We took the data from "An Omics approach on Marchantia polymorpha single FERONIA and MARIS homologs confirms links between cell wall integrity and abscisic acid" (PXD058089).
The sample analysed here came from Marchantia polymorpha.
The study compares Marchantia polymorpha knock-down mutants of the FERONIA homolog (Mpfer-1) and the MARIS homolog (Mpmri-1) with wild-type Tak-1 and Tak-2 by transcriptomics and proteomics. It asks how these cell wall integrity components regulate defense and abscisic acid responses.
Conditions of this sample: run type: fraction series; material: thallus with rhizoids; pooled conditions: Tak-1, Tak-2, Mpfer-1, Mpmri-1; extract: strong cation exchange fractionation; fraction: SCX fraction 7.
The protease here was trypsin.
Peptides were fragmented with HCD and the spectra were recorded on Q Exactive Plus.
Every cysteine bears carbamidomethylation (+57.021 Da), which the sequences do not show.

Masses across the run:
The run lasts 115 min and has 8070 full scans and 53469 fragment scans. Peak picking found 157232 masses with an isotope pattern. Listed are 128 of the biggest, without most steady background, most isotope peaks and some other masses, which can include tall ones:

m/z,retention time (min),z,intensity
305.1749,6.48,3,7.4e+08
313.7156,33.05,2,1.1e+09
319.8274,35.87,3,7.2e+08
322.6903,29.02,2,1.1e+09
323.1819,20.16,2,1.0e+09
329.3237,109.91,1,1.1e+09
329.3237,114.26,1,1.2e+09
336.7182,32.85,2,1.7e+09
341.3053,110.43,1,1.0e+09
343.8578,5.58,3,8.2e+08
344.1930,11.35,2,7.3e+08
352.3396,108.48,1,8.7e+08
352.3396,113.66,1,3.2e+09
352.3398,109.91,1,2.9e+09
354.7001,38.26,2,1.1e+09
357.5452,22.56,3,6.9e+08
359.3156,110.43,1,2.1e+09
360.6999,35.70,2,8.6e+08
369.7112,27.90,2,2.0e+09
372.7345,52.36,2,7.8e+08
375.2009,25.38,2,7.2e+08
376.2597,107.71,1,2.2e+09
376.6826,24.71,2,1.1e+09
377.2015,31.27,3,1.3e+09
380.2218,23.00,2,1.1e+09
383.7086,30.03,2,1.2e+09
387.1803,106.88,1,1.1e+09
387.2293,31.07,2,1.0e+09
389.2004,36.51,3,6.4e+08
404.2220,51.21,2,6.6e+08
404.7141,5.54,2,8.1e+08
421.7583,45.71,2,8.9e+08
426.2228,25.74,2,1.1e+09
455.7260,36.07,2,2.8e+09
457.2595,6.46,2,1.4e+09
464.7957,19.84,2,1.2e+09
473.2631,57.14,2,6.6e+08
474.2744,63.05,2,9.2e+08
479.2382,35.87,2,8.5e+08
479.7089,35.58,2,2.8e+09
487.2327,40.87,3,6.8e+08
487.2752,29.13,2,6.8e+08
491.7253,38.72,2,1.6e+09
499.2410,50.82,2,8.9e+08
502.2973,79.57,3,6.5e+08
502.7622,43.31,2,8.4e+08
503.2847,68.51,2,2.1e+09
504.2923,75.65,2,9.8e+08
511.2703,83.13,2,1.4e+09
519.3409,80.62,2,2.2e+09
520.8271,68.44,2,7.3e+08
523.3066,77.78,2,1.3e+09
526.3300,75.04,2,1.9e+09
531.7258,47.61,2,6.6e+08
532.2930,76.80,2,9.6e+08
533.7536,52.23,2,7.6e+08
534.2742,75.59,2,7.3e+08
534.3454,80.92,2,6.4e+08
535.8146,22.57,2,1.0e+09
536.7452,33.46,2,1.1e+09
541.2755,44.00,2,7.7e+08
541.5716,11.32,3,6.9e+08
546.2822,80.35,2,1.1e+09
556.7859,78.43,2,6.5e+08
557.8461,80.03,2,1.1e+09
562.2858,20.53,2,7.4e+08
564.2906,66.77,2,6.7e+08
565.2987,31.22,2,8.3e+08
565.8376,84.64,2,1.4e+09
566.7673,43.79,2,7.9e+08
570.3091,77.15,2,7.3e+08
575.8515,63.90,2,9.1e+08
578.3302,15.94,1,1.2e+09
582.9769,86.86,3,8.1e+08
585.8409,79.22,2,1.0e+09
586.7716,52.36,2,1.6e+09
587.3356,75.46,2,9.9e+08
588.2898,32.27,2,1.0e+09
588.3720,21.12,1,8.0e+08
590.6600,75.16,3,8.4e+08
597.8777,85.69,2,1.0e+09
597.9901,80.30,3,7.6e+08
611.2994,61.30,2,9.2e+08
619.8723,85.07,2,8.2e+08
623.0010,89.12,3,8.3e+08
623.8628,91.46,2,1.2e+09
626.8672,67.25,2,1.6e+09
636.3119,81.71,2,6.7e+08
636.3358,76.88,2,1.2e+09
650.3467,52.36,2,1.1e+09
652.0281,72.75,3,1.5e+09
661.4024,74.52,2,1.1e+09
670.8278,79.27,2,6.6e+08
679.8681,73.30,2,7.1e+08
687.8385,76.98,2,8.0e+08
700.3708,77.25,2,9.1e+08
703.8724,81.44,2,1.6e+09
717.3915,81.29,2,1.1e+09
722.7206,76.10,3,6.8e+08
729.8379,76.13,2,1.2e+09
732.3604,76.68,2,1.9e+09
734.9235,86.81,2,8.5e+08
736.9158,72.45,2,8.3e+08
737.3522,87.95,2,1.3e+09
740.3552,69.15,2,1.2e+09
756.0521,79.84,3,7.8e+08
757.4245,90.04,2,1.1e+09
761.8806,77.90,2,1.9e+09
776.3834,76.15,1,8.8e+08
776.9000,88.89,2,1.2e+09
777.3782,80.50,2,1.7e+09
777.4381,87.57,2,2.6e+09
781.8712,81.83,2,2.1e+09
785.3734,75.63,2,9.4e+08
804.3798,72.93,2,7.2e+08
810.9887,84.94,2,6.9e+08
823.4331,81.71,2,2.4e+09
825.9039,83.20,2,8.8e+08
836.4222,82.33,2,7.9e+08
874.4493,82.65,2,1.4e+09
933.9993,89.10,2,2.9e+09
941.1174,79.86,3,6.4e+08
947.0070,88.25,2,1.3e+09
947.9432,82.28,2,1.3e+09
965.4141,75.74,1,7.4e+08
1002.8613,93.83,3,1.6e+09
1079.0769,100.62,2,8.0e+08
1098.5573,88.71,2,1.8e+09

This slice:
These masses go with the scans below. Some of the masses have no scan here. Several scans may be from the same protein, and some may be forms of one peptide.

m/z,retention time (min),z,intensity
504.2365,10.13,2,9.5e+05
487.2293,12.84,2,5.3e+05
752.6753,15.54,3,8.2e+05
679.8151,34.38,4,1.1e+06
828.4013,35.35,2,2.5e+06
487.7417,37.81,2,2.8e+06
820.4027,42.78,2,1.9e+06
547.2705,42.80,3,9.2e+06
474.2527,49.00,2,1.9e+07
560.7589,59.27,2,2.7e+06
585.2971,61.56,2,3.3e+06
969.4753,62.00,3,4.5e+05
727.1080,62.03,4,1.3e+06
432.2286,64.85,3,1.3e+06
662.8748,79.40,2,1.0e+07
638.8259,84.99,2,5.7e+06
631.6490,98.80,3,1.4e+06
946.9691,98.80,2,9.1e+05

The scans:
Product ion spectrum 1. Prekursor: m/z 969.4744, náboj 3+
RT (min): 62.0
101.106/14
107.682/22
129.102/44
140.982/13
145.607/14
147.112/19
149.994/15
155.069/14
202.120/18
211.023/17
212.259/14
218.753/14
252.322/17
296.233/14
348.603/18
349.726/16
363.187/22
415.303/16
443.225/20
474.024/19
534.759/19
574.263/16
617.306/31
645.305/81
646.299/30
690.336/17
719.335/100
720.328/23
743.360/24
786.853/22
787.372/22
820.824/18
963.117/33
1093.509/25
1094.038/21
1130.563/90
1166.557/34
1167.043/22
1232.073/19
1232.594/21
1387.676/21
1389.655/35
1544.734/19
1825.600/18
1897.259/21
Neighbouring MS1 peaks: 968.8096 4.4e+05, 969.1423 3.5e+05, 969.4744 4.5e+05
Ions assigned: 719.34: y6, 1130.56: y22^2, 645.31: b7, 129.10: y1-18, 963.12: precursor-17^3, 617.31: y11^2, 363.19: y3, 1387.68: b15, 443.23: b5, 534.76: b12-18^2, 147.11: y1, 574.26: b6, 101.11: a1
Sequences that fit:
1) KGDAAMAPGSTVTAEQGVSADKLPMQSEK picked at isotope +2: 90%
From: C3H1-type domain-containing protein (Mp_1g05400, A0AAF6ALS9)

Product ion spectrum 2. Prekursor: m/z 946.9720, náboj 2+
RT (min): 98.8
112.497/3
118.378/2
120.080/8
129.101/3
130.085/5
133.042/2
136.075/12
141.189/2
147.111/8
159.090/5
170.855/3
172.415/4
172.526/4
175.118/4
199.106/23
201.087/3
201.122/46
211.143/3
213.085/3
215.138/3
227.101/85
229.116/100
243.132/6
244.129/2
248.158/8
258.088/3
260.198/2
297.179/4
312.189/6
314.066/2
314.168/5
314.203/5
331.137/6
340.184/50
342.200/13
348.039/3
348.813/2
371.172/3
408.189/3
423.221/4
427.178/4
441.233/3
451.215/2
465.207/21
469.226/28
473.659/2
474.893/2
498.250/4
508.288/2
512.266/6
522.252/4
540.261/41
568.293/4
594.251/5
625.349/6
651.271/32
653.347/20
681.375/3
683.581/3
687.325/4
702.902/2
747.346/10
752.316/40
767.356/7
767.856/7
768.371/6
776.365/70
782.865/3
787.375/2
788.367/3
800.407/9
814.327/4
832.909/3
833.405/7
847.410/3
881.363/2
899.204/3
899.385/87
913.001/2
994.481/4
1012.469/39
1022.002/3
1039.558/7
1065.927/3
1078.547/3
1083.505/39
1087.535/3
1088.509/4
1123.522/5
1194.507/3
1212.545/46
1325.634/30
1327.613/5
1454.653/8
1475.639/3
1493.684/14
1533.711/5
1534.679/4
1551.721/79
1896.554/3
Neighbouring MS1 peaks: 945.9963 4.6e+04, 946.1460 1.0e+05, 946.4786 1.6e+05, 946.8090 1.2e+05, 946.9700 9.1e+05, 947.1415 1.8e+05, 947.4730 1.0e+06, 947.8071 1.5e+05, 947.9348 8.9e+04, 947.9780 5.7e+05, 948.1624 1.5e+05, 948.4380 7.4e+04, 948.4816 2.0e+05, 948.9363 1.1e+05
Ions assigned: 229.12: b2, 899.39: y8, 227.10: int. PE, 1551.72: y14, 776.37: y14^2, 340.18: int. IPE, 1212.55: y11, 201.12: a2, 540.26: int. PEIEA, 752.32: y7, 1083.51: y10, 1012.47: y9, 651.27: y6, 1325.63: y12, 469.23: int. PEIE, 199.11: int. PE-28, 465.21: y4, 653.35: int. PEIEAI, 342.20: b3, 120.08: immonium F, 147.11: y1, 248.16: y2, 767.86: y14-17^2, 767.36: y14-18^2, 243.13: int. EI, 314.17: int. IEA, 130.09: y1-17, 1533.71: y14-18, 594.25: y5, 314.20: a3, 568.29: b5, 215.14: int. EI-28, 129.10: y1-18, 408.19: y3, 832.91: y15^2, 211.14: int. IP, 201.09: int. EA, 681.38: b6, 133.04: immonium C(cam)
Sequences that fit:
1) DLIPEIEAIFTGEGCTK: 99%
From: Exocyst subunit Exo70 family protein (AXG93_2423s1120, A0A176VR95)
Another precursor seems to contribute: SGWAPCIEFDTQGAVTR, charge 2, m/z 947.94; its peaks: 175.12: y1, 331.14: b3, 994.48: y9, 1123.52: y10, 1493.68: y13

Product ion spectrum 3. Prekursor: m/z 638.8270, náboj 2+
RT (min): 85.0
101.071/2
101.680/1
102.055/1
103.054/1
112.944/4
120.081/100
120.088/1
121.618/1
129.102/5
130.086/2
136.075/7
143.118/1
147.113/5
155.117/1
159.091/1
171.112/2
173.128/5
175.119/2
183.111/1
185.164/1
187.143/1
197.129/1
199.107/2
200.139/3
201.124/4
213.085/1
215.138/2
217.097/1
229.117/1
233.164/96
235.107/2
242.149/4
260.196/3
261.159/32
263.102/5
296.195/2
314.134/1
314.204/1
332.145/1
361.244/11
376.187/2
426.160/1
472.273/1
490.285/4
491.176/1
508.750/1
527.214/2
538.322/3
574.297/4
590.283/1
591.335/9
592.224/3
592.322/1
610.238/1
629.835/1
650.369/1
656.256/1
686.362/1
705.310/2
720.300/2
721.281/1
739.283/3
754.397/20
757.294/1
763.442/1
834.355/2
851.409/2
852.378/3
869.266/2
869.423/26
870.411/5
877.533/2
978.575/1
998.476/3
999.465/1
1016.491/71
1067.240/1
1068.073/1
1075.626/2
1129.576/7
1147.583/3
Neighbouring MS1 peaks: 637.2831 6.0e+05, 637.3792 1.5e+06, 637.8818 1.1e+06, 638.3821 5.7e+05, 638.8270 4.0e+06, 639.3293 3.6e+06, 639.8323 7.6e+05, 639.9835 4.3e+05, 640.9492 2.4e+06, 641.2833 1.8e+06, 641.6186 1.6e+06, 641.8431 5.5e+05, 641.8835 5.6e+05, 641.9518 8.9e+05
Ions assigned: 120.08: immonium F, 233.16: a2, 1016.49: y8, 261.16: b2, 869.42: y7, 754.40: y6, 361.24: y3, 591.34: y5, 1129.58: y9, 136.08: immonium Y, 147.11: y1, 263.10: int. FD, 129.10: y1-18, 490.29: y4, 260.20: y2, 998.48: y8-18, 235.11: int. FD-28, 130.09: y1-17, 527.21: int. FDYT, 215.14: int. TL, 376.19: int. LFD, 851.41: y7-18, 187.14: int. TL-28, 102.06: immonium E, 472.27: y4-18, 508.75: y8^2, 197.13: int. TL-18, 314.13: int. TET-18, 332.15: int. TET
Sequences that fit:
1) FLFDYTETLK: 99%
From: Exocyst subunit Exo70 family protein (AXG93_2423s1120, A0A176VR95)

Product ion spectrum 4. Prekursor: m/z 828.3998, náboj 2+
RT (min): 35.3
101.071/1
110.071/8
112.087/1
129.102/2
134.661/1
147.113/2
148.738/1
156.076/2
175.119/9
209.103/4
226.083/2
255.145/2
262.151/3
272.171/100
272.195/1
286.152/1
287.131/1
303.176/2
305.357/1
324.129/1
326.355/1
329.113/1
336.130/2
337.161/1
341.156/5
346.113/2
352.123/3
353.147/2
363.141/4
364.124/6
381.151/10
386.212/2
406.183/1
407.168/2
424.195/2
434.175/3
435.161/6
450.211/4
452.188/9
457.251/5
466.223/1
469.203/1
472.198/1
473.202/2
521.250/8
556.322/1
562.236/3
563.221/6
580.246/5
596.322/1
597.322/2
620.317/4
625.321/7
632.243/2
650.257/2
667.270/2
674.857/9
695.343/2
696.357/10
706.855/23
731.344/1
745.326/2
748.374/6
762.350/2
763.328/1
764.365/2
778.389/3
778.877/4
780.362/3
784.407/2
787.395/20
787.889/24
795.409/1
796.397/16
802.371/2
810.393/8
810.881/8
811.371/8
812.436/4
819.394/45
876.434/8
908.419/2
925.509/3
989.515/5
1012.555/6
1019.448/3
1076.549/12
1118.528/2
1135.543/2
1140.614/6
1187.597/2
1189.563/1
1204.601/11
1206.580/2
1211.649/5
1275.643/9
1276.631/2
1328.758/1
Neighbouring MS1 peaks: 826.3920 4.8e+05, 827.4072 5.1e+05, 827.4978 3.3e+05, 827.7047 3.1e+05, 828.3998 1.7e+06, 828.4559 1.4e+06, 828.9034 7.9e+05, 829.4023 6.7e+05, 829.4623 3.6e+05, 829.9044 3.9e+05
Ions assigned: 819.39: precursor-18^2, 706.86: y12^2, 796.40: precursor-64^2, 1076.55: y9, 1204.60: y10, 381.15: b3, 1275.64: y11, 175.12: y1, 674.86: y12-64^2, 452.19: b4, 876.43: y7, 110.07: immonium H, 521.25: y4, 1012.56: y9-64, 748.37: y6, 364.12: b3-17, 435.16: b4-17, 563.22: b5-17, 1140.61: y10-64, 1211.65: y11-64, 989.52: y8, 457.25: y4-64, 580.25: b5, 363.14: b3-18, 620.32: y5, 209.10: int. HA, 450.21: y3, 812.44: y7-64, 780.36: b7, 1019.45: b9-17, 562.24: b5-18, 434.18: b4-18, 762.35: b7-18, 1135.54: b10, 908.42: b8, 386.21: y3-64, 650.26: b6-17, 1118.53: b10-17, 303.18: y2, 226.08: b2-18, 424.20: a4, 764.37: y13^2, 1206.58: b11, 731.34: y6-17, 556.32: y5-64, 1189.56: b11-17, 763.33: b7-17, 324.13: int. DHA, 112.09: immonium R-17, 337.16: int. HAQ, 287.13: int. AQS, 286.15: y2-17, 101.07: a1
Sequences that fit:
1) QDHAQSLQQVAM(+15.99)QR: 99%
From: Exocyst subunit Exo70 family protein (AXG93_2423s1120, A0A176VR95)

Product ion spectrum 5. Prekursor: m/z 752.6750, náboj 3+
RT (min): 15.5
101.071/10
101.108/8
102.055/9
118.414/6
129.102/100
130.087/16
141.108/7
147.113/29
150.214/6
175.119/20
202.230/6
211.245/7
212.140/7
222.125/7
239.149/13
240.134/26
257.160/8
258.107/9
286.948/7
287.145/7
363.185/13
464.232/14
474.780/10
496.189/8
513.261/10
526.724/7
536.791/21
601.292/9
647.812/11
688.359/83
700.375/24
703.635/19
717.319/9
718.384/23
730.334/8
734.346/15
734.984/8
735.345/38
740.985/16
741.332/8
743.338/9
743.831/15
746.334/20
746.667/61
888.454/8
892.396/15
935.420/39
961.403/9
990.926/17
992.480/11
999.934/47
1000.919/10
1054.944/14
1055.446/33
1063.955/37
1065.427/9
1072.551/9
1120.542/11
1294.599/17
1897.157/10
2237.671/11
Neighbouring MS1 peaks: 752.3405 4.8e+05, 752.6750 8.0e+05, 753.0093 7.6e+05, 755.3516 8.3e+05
Ions assigned: 129.10: y1-18, 746.67: precursor-17^3, 999.93: y19^2, 935.42: y18^2, 735.35: y7, 1063.96: y20^2, 1055.45: y20-17^2, 147.11: y1, 240.13: b2-17, 746.33: precursor-18^3, 990.93: y19-18^2, 1294.60: y12, 130.09: y1-17, 464.23: y4, 1054.94: b20^2, 239.15: b2-18, 363.19: y3, 992.48: y9, 1120.54: y10, 647.81: y12^2, 101.07: immonium Q, 961.40: b9, 601.29: b6, 258.11: int. QE, 102.06: immonium E, 101.11: a1, 257.16: b2
Sequences that fit:
1) KQESGACAESSQEKEAATSEK picked at isotope +1: 99%
From: Exocyst subunit Exo70 family protein (AXG93_2423s1120, A0A176VR95)

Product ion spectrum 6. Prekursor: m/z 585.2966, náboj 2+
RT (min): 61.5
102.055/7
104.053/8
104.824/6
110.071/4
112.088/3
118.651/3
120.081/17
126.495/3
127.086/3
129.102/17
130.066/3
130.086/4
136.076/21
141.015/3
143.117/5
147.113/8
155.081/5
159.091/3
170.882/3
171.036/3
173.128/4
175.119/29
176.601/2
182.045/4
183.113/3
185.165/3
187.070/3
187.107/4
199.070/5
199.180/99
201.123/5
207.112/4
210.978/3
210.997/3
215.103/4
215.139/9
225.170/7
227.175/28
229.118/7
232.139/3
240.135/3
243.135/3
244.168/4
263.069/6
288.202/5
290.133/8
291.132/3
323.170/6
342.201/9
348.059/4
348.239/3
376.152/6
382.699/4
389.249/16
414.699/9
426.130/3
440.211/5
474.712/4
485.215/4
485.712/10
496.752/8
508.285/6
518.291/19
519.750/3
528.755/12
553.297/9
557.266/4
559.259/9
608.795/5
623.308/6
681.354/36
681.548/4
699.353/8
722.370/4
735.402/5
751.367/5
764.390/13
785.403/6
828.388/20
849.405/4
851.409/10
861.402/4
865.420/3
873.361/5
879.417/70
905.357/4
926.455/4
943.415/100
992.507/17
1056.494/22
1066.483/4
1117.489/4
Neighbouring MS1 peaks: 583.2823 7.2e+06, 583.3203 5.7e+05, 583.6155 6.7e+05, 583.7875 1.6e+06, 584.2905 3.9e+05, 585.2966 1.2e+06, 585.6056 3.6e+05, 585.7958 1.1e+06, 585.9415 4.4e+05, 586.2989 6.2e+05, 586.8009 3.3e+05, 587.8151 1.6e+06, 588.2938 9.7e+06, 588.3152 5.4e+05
Ions assigned: 943.42: y7, 199.18: a2, 879.42: y7-64, 681.35: y5, 175.12: y1, 227.18: b2, 1056.49: y8, 136.08: immonium Y, 828.39: y6, 518.29: y4, 992.51: y8-64, 389.25: y3, 764.39: y6-64, 528.76: y8^2, 414.70: y6^2, 342.20: b3, 553.30: precursor-64^2, 215.14: int. TL, 104.05: immonium M, 496.75: y8-64^2, 102.06: immonium E, 229.12: int. LD, 376.15: int. LDM(+15.99), 263.07: int. DM(+15.99), 288.20: y2, 201.12: int. LD-28, 382.70: y6-64^2, 426.13: int. DM(+15.99)Y, 519.75: y8-18^2, 112.09: immonium R-17
Sequences that fit:
1) ILDM(+15.99)YETLR: 99%
From: Exocyst subunit Exo70 family protein (AXG93_2423s1120, A0A176VR95)

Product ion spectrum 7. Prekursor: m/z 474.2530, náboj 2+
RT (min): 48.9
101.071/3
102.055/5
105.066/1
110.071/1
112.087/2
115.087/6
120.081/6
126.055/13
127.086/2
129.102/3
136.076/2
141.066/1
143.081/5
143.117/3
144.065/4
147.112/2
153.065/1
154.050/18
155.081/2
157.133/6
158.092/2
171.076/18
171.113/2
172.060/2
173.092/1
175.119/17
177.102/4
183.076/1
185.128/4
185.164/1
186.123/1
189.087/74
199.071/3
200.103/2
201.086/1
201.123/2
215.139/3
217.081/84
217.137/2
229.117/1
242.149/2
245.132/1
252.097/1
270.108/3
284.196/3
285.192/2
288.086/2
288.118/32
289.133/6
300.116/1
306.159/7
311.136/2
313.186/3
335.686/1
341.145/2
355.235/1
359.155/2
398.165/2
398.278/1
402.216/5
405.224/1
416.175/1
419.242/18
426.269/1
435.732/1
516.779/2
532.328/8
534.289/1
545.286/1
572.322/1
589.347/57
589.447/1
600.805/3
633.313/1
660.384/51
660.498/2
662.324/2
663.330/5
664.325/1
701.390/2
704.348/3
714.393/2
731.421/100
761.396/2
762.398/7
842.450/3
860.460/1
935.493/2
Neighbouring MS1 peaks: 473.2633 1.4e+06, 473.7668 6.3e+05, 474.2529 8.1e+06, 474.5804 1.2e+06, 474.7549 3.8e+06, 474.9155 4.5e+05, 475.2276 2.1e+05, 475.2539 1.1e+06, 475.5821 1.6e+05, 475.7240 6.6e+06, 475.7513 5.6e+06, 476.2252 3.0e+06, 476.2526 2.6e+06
Ions assigned: 731.42: y7, 217.08: b2, 189.09: a2, 589.35: y5, 660.38: y6, 288.12: b3, 419.24: y3, 175.12: y1, 532.33: y4, 306.16: y2, 115.09: int. AA-28, 289.13: y2-17, 402.22: y3-17, 102.06: immonium E, 143.08: int. AA, 270.11: b3-18, 313.19: int. AAGI, 143.12: int. GI-28, 842.45: y8-18, 199.07: b2-18, 200.10: int. AAG, 714.39: y7-17, 217.14: int. LM-28, 398.17: b5-18, 158.09: y1-17, 359.16: b4, 171.11: int. GI, 112.09: immonium R-17, 242.15: int. AGI, 341.15: b4-18, 572.32: y5-17, 201.09: int. EA, 245.13: int. LM, 355.24: int. AGIL, 860.46: y8, 173.09: int. EA-28, 183.08: int. EA-18, 416.18: b5
Sequences that fit:
1) SEAAGILMR: 99%
From: Exocyst subunit Exo70 family protein (AXG93_2423s1120, A0A176VR95)
Another precursor seems to contribute: ALVEQMVR, charge 2, m/z 473.26; its peaks: 185.13: b2, 284.20: b3, 405.22: y3, 662.32: y5, 761.40: y6

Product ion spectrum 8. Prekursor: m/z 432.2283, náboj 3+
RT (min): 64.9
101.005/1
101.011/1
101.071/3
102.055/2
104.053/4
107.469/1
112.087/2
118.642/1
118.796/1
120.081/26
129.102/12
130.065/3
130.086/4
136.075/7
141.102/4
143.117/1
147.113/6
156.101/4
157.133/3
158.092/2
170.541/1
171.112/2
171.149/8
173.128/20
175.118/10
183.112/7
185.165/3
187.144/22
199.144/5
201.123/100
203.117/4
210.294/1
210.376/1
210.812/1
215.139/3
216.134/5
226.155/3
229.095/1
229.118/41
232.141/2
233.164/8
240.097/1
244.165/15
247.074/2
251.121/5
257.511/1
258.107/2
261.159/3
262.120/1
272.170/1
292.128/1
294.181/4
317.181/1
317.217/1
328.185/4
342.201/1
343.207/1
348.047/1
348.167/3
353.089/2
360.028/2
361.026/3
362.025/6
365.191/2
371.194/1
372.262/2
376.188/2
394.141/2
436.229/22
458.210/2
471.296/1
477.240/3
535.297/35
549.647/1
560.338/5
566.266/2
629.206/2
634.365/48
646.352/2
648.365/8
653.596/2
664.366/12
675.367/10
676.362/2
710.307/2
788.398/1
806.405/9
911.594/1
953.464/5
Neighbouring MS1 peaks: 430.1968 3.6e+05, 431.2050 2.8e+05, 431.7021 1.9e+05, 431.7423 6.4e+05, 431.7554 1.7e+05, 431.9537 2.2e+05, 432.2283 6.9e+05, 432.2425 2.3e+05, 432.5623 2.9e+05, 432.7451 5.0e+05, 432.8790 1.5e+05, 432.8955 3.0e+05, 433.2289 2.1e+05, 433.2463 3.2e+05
Ions assigned: 201.12: a2, 229.12: b2, 120.08: immonium F, 244.17: y2, 129.10: y1-18, 675.37: y6, 806.41: y7, 147.11: y1, 560.34: y5, 130.09: y1-17, 104.05: immonium M, 477.24: y8^2, 226.16: y2-18, 372.26: y3, 376.19: int. DLF, 566.27: b10-17^2, 394.14: int. FMD, 788.40: y7-18, 342.20: b3, 317.18: int. TSK
Sequences that fit:
1) LDLFMDTSKPK: 99%
From: C3H1-type domain-containing protein (Mp_1g05400, A0AAF6ALS9)

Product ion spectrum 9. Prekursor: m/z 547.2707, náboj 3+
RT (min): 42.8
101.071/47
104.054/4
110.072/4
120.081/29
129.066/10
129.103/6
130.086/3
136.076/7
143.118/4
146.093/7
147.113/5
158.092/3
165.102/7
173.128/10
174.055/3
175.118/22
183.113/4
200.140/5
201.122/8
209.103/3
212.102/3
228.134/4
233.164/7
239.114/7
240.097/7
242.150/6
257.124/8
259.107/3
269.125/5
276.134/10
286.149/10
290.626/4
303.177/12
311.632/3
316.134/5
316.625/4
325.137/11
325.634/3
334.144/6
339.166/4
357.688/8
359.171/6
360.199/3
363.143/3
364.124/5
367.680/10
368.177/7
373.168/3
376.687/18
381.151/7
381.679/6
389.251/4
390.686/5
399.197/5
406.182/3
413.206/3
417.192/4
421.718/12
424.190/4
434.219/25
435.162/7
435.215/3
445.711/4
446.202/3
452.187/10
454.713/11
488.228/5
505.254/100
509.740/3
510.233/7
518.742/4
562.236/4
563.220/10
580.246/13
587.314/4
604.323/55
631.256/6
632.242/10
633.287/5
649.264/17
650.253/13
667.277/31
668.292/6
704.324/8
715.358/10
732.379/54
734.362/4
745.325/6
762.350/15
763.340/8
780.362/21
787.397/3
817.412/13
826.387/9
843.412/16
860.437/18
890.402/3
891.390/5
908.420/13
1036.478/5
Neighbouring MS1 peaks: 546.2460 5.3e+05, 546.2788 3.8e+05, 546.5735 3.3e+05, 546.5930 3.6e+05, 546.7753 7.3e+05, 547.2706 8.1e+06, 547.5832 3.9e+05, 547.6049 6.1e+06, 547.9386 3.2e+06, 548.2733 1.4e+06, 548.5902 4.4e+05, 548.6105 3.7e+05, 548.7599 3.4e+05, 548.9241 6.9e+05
Against scan 4, the neutral mass is about 15.99 Da lighter. Recurring here: that scan's b3, b4, b5, b7, b8, y1 and y2. Shifted by that mass: that scan's y3 to 434.22, y4 to 505.25, y5 to 604.32, y6 to 732.38, y7 to 860.44.
Ions assigned: 505.25: y4, 604.32: y5, 732.38: y6, 101.07: a1, 667.28: b6, 434.22: y3, 175.12: y1, 780.36: b7, 860.44: y7, 649.26: b6-18, 843.41: y7-17, 762.35: b7-18, 908.42: b8, 580.25: b5, 650.25: b6-17, 303.18: y2, 454.71: b8^2, 325.14: b6-18^2, 286.15: y2-17, 452.19: b4, 563.22: b5-17, 173.13: int. SL-28, 715.36: y6-17, 763.34: b7-17, 201.12: int. SL, 257.12: int. QQ, 510.23: b9-17^2, 435.16: b4-17, 381.15: b3, 242.15: int. LQ, 334.14: b6^2, 381.68: b7-18^2, 200.14: int. QV-28, 390.69: b7^2, 364.12: b3-17, 891.39: b8-17, 1036.48: b9, 488.23: y4-17, 417.19: y3-17, 183.11: int. SL-18, 445.71: b8-18^2, 110.07: immonium H, 518.74: b9^2, 104.05: immonium M, 562.24: b5-18, 290.63: b5^2, 228.13: int. QV, 424.19: a4, 158.09: y1-17, 509.74: b9-18^2, 890.40: b8-18, 363.14: b3-18, 209.10: int. HA, 446.20: b8-17^2
Sequences that fit:
1) QDHAQSLQQVAMQR: 99%
From: Exocyst subunit Exo70 family protein (AXG93_2423s1120, A0A176VR95)

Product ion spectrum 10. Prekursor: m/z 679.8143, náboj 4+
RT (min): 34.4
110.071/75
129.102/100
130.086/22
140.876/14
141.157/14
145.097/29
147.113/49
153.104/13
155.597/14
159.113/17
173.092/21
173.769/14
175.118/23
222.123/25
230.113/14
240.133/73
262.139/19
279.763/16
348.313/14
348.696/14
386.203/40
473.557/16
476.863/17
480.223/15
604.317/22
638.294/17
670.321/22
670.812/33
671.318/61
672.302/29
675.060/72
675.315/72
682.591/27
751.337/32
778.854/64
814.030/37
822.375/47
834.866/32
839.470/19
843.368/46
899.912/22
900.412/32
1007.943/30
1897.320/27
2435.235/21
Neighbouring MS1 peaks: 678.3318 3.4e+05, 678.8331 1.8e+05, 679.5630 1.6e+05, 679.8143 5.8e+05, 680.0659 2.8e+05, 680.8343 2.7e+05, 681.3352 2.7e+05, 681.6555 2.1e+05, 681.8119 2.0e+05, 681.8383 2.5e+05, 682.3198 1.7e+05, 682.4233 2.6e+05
Ions assigned: 129.10: y1-18, 110.07: immonium H, 240.13: b2-18, 675.06: precursor-18^4, 675.32: precursor-17^4, 778.85: y16^2, 147.11: y1, 822.38: y8, 386.20: b3, 751.34: y7, 900.41: y18^2 iso1, 834.87: b16-17^2, 1007.94: y20^2, 672.30: y20^3, 130.09: y1-17, 899.91: y18^2, 262.14: y2, 638.29: y13^2, 480.22: y9^2, 230.11: int. SAA
Sequences that fit:
1) EKQESVSEIESGHSSAAHASTSDVDK picked at isotope +1: 90%
From: NAC domain-containing protein (AXG93_1962s1350, A0A176WDG2)

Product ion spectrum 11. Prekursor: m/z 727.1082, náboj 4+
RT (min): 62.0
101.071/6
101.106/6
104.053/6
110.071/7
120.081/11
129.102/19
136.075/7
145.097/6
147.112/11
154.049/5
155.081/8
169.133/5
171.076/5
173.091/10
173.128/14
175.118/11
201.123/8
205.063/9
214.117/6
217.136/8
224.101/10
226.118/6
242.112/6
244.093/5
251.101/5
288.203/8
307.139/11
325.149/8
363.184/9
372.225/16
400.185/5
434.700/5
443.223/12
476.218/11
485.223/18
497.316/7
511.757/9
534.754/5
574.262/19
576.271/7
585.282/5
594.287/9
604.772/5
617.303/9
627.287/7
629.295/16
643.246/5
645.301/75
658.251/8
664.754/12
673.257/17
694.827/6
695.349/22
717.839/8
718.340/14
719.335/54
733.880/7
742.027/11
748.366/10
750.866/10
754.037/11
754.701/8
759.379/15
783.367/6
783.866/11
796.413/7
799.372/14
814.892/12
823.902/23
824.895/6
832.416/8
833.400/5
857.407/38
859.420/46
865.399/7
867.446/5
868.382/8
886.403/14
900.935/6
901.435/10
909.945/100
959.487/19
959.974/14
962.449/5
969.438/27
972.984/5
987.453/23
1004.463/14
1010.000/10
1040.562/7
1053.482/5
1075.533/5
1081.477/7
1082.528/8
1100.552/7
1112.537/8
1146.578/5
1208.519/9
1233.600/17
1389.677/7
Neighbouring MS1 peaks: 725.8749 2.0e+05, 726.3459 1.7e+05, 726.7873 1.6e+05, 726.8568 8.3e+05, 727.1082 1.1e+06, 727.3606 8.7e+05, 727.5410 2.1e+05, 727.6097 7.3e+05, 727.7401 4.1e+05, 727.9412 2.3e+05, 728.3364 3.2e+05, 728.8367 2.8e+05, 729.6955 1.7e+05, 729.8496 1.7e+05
Ions assigned: 909.95: y17^2, 645.30: b7, 719.34: y6, 859.42: y16^2, 969.44: b11-18, 987.45: b11, 823.90: y15^2, 695.35: y13^2, 574.26: b6, 129.10: y1-18, 959.49: y18^2, 485.22: b11-18^2, 1233.60: y11, 759.38: y14^2, 799.37: b9, 886.40: b10, 173.13: int. TV-28, 443.22: b5, 814.89: y15-18^2, 754.04: y22^3, 147.11: y1, 224.10: int. PGS-18, 750.87: y14-17^2, 1010.00: y19^2, 901.44: y17-17^2, 173.09: y3-18^2, 617.30: y11^2, 363.18: y3, 594.29: b13^2, 201.12: int. TV, 868.38: b10-18, 832.42: y7, 155.08: int. PG, 1389.68: y13, 627.29: b7-18, 900.94: y17-18^2, 101.11: a1, 226.12: int. APG, 101.07: immonium Q, 242.11: int. PGS, 694.83: y28^4, 104.05: immonium M, 1075.53: y9, 585.28: b13-18^2, 1146.58: y10, 434.70: b10-18^2, 400.19: b9^2, 534.75: b12-18^2, 244.09: int. GDA
Sequences that fit:
1) KGDAAMAPGSTVTAEQGVSADKLPMQSEK picked at isotope +1: 99%
From: C3H1-type domain-containing protein (Mp_1g05400, A0AAF6ALS9)

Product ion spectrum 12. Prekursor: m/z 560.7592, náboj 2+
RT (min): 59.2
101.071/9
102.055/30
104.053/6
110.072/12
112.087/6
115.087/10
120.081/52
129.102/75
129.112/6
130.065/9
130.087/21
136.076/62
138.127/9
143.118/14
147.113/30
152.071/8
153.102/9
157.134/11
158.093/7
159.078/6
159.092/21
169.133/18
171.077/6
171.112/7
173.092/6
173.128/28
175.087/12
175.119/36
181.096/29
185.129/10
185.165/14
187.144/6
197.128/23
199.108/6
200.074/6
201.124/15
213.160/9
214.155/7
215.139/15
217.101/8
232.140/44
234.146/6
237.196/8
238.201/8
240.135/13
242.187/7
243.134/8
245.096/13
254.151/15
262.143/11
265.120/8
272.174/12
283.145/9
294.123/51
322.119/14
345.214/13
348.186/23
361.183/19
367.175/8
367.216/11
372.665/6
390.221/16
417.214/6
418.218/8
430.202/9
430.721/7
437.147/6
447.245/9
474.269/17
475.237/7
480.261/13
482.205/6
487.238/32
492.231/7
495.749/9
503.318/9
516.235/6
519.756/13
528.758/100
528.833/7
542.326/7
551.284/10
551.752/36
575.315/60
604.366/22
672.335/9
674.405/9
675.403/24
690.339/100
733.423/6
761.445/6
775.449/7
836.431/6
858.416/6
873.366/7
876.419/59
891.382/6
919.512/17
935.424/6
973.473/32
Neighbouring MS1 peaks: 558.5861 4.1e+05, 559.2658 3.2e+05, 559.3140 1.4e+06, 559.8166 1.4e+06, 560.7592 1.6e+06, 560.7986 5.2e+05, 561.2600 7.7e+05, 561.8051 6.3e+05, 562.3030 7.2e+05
Ions assigned: 690.34: y6, 528.76: precursor-64^2, 575.32: y5, 876.42: y7, 232.14: y2, 551.75: precursor-18^2, 175.12: y1, 487.24: y8^2, 973.47: y8, 102.06: immonium E, 181.10: b2-64, 159.09: immonium W, 361.18: y3, 474.27: y4, 245.10: b2, 672.34: y6-18, 430.20: y7-17^2, 367.18: b3-64, 217.10: a2, 158.09: y1-17, 129.11: immonium R, 482.21: b4-64, 858.42: y7-18, 104.05: immonium M, 112.09: immonium R-17
Sequences that fit:
1) M(+15.99)PWDTLEGR: 99%
From: Exocyst subunit Exo70 family protein (AXG93_2423s1120, A0A176VR95)

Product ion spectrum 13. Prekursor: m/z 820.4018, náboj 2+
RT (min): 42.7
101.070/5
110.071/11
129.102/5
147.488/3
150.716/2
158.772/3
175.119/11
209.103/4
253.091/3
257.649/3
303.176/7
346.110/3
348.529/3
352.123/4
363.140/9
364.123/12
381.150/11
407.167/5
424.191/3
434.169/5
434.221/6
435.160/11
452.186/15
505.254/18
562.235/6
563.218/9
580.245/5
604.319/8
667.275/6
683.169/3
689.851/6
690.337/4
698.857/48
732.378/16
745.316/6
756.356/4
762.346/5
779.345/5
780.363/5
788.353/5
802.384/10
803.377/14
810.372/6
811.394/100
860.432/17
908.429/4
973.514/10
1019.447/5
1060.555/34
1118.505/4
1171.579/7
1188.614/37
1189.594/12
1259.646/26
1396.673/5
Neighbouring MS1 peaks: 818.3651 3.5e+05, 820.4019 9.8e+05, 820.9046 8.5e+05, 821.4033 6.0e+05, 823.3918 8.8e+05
Same neutral mass as scan 9, in a different charge state and at about the same time. Shared peaks include that scan's b8, y1, y2, y3, y4, y5, y6 and y7.
Ions assigned: 811.39: precursor-18^2, 698.86: y12^2, 1188.61: y10, 1060.56: y9, 1259.65: y11, 505.25: y4, 860.43: y7, 732.38: y6, 452.19: b4, 364.12: b3-17, 381.15: b3, 175.12: y1, 435.16: b4-17, 110.07: immonium H, 973.51: y8, 563.22: b5-17, 363.14: b3-18, 604.32: y5, 303.18: y2, 1171.58: y10-17, 562.24: b5-18, 434.22: y3, 689.85: y12-18^2, 667.28: b6, 780.36: b7, 101.07: a1, 580.25: b5, 762.35: b7-18, 1019.45: b9-17, 690.34: y12-17^2, 1118.51: b10-17, 209.10: int. HA, 908.43: b8, 253.09: int. DH, 424.19: a4
Sequences that fit:
1) QDHAQSLQQVAMQR: 99%
From: Exocyst subunit Exo70 family protein (AXG93_2423s1120, A0A176VR95)

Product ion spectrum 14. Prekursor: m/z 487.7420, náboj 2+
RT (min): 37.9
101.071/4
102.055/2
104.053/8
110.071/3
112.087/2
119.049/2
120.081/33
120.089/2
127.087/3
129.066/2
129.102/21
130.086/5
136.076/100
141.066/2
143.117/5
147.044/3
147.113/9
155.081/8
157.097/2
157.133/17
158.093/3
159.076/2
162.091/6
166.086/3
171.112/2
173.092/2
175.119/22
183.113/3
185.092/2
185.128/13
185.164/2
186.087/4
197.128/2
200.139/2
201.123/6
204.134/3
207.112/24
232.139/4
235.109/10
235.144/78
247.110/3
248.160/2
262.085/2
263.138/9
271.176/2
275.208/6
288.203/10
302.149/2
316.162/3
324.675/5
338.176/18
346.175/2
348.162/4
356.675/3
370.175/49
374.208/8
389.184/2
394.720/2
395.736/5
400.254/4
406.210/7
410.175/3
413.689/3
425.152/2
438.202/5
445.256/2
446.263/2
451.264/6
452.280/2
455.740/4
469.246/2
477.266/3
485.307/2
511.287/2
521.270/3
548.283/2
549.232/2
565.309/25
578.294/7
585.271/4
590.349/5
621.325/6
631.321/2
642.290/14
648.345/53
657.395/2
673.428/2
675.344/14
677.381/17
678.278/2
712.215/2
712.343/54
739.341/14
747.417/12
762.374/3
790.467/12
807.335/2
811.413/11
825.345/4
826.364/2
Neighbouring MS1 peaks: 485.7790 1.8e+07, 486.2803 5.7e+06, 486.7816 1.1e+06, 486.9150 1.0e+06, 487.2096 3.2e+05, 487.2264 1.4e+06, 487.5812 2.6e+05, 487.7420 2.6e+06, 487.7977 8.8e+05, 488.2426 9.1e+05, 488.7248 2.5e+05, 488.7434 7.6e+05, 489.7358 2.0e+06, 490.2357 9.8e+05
Ions assigned: 136.08: immonium Y, 235.14: a2, 712.34: y5, 648.35: y5-64, 565.31: y4, 175.12: y1, 747.42: y6-64, 811.41: y6, 288.20: y2, 263.14: b2, 104.05: immonium M, 374.21: y6-64^2, 406.21: y6^2, 451.26: y3, 324.68: y5-64^2, 348.16: y5-17^2, 455.74: precursor-64^2, 356.68: y5^2, 410.18: b3, 158.09: y1-17, 112.09: immonium R-17, 271.18: y2-17, 548.28: y4-17, 346.18: b3-64
Sequences that fit:
1) YVM(+15.99)NYIR: 99%
From: Exocyst subunit Exo70 family protein (AXG93_2423s1120, A0A176VR95)

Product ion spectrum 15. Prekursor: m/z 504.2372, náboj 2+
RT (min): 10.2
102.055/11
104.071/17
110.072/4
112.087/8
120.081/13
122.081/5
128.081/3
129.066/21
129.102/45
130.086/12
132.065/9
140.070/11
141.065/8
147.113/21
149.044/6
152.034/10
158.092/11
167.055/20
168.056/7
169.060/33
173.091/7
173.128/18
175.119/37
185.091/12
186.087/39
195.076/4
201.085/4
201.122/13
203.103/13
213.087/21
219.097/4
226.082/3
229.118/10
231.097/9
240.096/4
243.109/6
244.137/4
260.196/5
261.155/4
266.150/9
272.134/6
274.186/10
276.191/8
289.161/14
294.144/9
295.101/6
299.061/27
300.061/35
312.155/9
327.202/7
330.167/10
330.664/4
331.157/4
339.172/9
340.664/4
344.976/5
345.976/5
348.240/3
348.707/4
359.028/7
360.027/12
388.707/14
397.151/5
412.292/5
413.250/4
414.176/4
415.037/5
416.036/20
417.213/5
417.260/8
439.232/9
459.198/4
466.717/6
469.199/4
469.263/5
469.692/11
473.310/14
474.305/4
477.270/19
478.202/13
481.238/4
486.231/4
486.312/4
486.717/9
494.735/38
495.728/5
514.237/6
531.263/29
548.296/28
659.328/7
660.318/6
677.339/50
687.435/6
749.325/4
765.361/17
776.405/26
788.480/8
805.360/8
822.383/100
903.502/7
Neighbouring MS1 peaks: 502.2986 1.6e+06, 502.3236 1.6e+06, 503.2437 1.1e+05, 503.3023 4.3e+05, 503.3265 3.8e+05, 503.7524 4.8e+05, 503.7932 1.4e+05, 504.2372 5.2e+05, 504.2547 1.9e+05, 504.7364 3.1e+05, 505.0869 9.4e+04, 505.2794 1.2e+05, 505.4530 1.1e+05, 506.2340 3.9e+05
Ions assigned: 822.38: y7, 186.09: b2, 175.12: y1, 169.06: b2-17, 531.26: y4, 765.36: y6, 289.16: y2, 120.08: immonium F, 158.09: a2, 112.09: immonium R-17, 805.36: y7-17, 272.13: y2-17, 514.24: y4-17, 243.11: b3, 466.72: y8-18^2, 459.20: b5-18, 331.16: y5-17^2, 226.08: b3-17
Sequences that fit:
1) GQGSFNQNR: 95%
From: C3H1-type domain-containing protein (Mp_1g05400, A0AAF6ALS9)

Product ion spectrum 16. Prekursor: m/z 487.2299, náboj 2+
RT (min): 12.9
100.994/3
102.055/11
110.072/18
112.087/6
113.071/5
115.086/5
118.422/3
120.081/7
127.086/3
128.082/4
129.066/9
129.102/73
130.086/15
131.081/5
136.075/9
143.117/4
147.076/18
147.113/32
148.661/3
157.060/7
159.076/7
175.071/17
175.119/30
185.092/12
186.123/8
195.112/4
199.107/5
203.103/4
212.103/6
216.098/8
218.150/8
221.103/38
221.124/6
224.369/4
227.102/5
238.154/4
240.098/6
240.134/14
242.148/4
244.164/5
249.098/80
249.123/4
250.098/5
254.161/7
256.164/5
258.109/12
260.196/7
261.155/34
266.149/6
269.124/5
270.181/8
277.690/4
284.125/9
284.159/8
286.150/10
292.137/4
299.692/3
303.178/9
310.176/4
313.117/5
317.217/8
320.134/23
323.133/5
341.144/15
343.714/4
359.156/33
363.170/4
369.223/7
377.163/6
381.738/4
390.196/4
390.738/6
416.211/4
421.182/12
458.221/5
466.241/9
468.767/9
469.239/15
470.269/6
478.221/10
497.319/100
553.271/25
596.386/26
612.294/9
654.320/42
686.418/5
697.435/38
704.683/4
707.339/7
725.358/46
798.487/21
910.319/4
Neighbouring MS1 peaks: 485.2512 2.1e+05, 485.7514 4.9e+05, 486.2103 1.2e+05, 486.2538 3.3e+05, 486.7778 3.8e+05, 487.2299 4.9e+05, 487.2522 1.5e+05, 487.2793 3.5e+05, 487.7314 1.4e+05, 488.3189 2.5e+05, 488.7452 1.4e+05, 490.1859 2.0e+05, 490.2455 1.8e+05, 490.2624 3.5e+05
Ions assigned: 249.10: b2, 725.36: y6, 654.32: y5, 221.10: a2, 175.12: y1, 553.27: y4, 320.13: b3, 110.07: immonium H, 421.18: b4, 286.15: y2-17, 478.22: precursor-18^2, 136.08: immonium Y, 466.24: y3, 303.18: y2, 707.34: y6-18, 112.09: immonium R-17, 292.14: a3
Sequences that fit:
1) (-17.03)-QHATSYQR: 99%
From: Exocyst subunit Exo70 family protein (AXG93_2423s1120, A0A176VR95)

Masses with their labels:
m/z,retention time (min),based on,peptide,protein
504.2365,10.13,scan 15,GQGSFNQNR,C3H1-type domain-containing protein (A0AAF6ALS9)
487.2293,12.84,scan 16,(-17.03)-QHATSYQR,Exocyst subunit Exo70 family protein (A0A176VR95)
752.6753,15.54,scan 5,KQESGACAESSQEKEAATSEK picked at isotope +1,Exocyst subunit Exo70 family protein (A0A176VR95)
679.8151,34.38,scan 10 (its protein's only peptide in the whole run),EKQESVSEIESGHSSAAHASTSDVDK picked at isotope +1,NAC domain-containing protein (A0A176WDG2) (rests on one peptide)
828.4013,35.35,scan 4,QDHAQSLQQVAM(+15.99)QR,Exocyst subunit Exo70 family protein (A0A176VR95)
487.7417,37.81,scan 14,YVM(+15.99)NYIR,Exocyst subunit Exo70 family protein (A0A176VR95)
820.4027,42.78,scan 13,QDHAQSLQQVAMQR,Exocyst subunit Exo70 family protein (A0A176VR95)
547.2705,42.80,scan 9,QDHAQSLQQVAMQR,Exocyst subunit Exo70 family protein (A0A176VR95)
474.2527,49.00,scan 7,SEAAGILMR,Exocyst subunit Exo70 family protein (A0A176VR95)
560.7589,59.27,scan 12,M(+15.99)PWDTLEGR,Exocyst subunit Exo70 family protein (A0A176VR95)
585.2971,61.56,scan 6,ILDM(+15.99)YETLR,Exocyst subunit Exo70 family protein (A0A176VR95)
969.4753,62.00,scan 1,KGDAAMAPGSTVTAEQGVSADKLPMQSEK picked at isotope +2,C3H1-type domain-containing protein (A0AAF6ALS9)
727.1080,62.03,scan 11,KGDAAMAPGSTVTAEQGVSADKLPMQSEK picked at isotope +1,C3H1-type domain-containing protein (A0AAF6ALS9)
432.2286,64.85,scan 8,LDLFMDTSKPK,C3H1-type domain-containing protein (A0AAF6ALS9)
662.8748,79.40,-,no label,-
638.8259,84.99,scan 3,FLFDYTETLK,Exocyst subunit Exo70 family protein (A0A176VR95)
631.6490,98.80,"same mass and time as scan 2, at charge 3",DLIPEIEAIFTGEGCTK,Exocyst subunit Exo70 family protein (A0A176VR95)
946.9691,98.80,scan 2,DLIPEIEAIFTGEGCTK,Exocyst subunit Exo70 family protein (A0A176VR95)

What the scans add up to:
- Scans 1, 8, 11 and 15: 3 peptides of C3H1-type domain-containing protein (Mp_1g05400, A0AAF6ALS9). These scans cover residues 526-554, 891-899 and 1090-1100 of its 1115 residues.
- Scans 2, 3, 4, 5, 6, 7, 9, 12, 13, 14 and 16: 9 peptides of Exocyst subunit Exo70 family protein (AXG93_2423s1120, A0A176VR95). These scans cover residues 92-112, 183-196, 321-329, 398-423, 426-434, 470-486 and 591-598 of its 725 residues.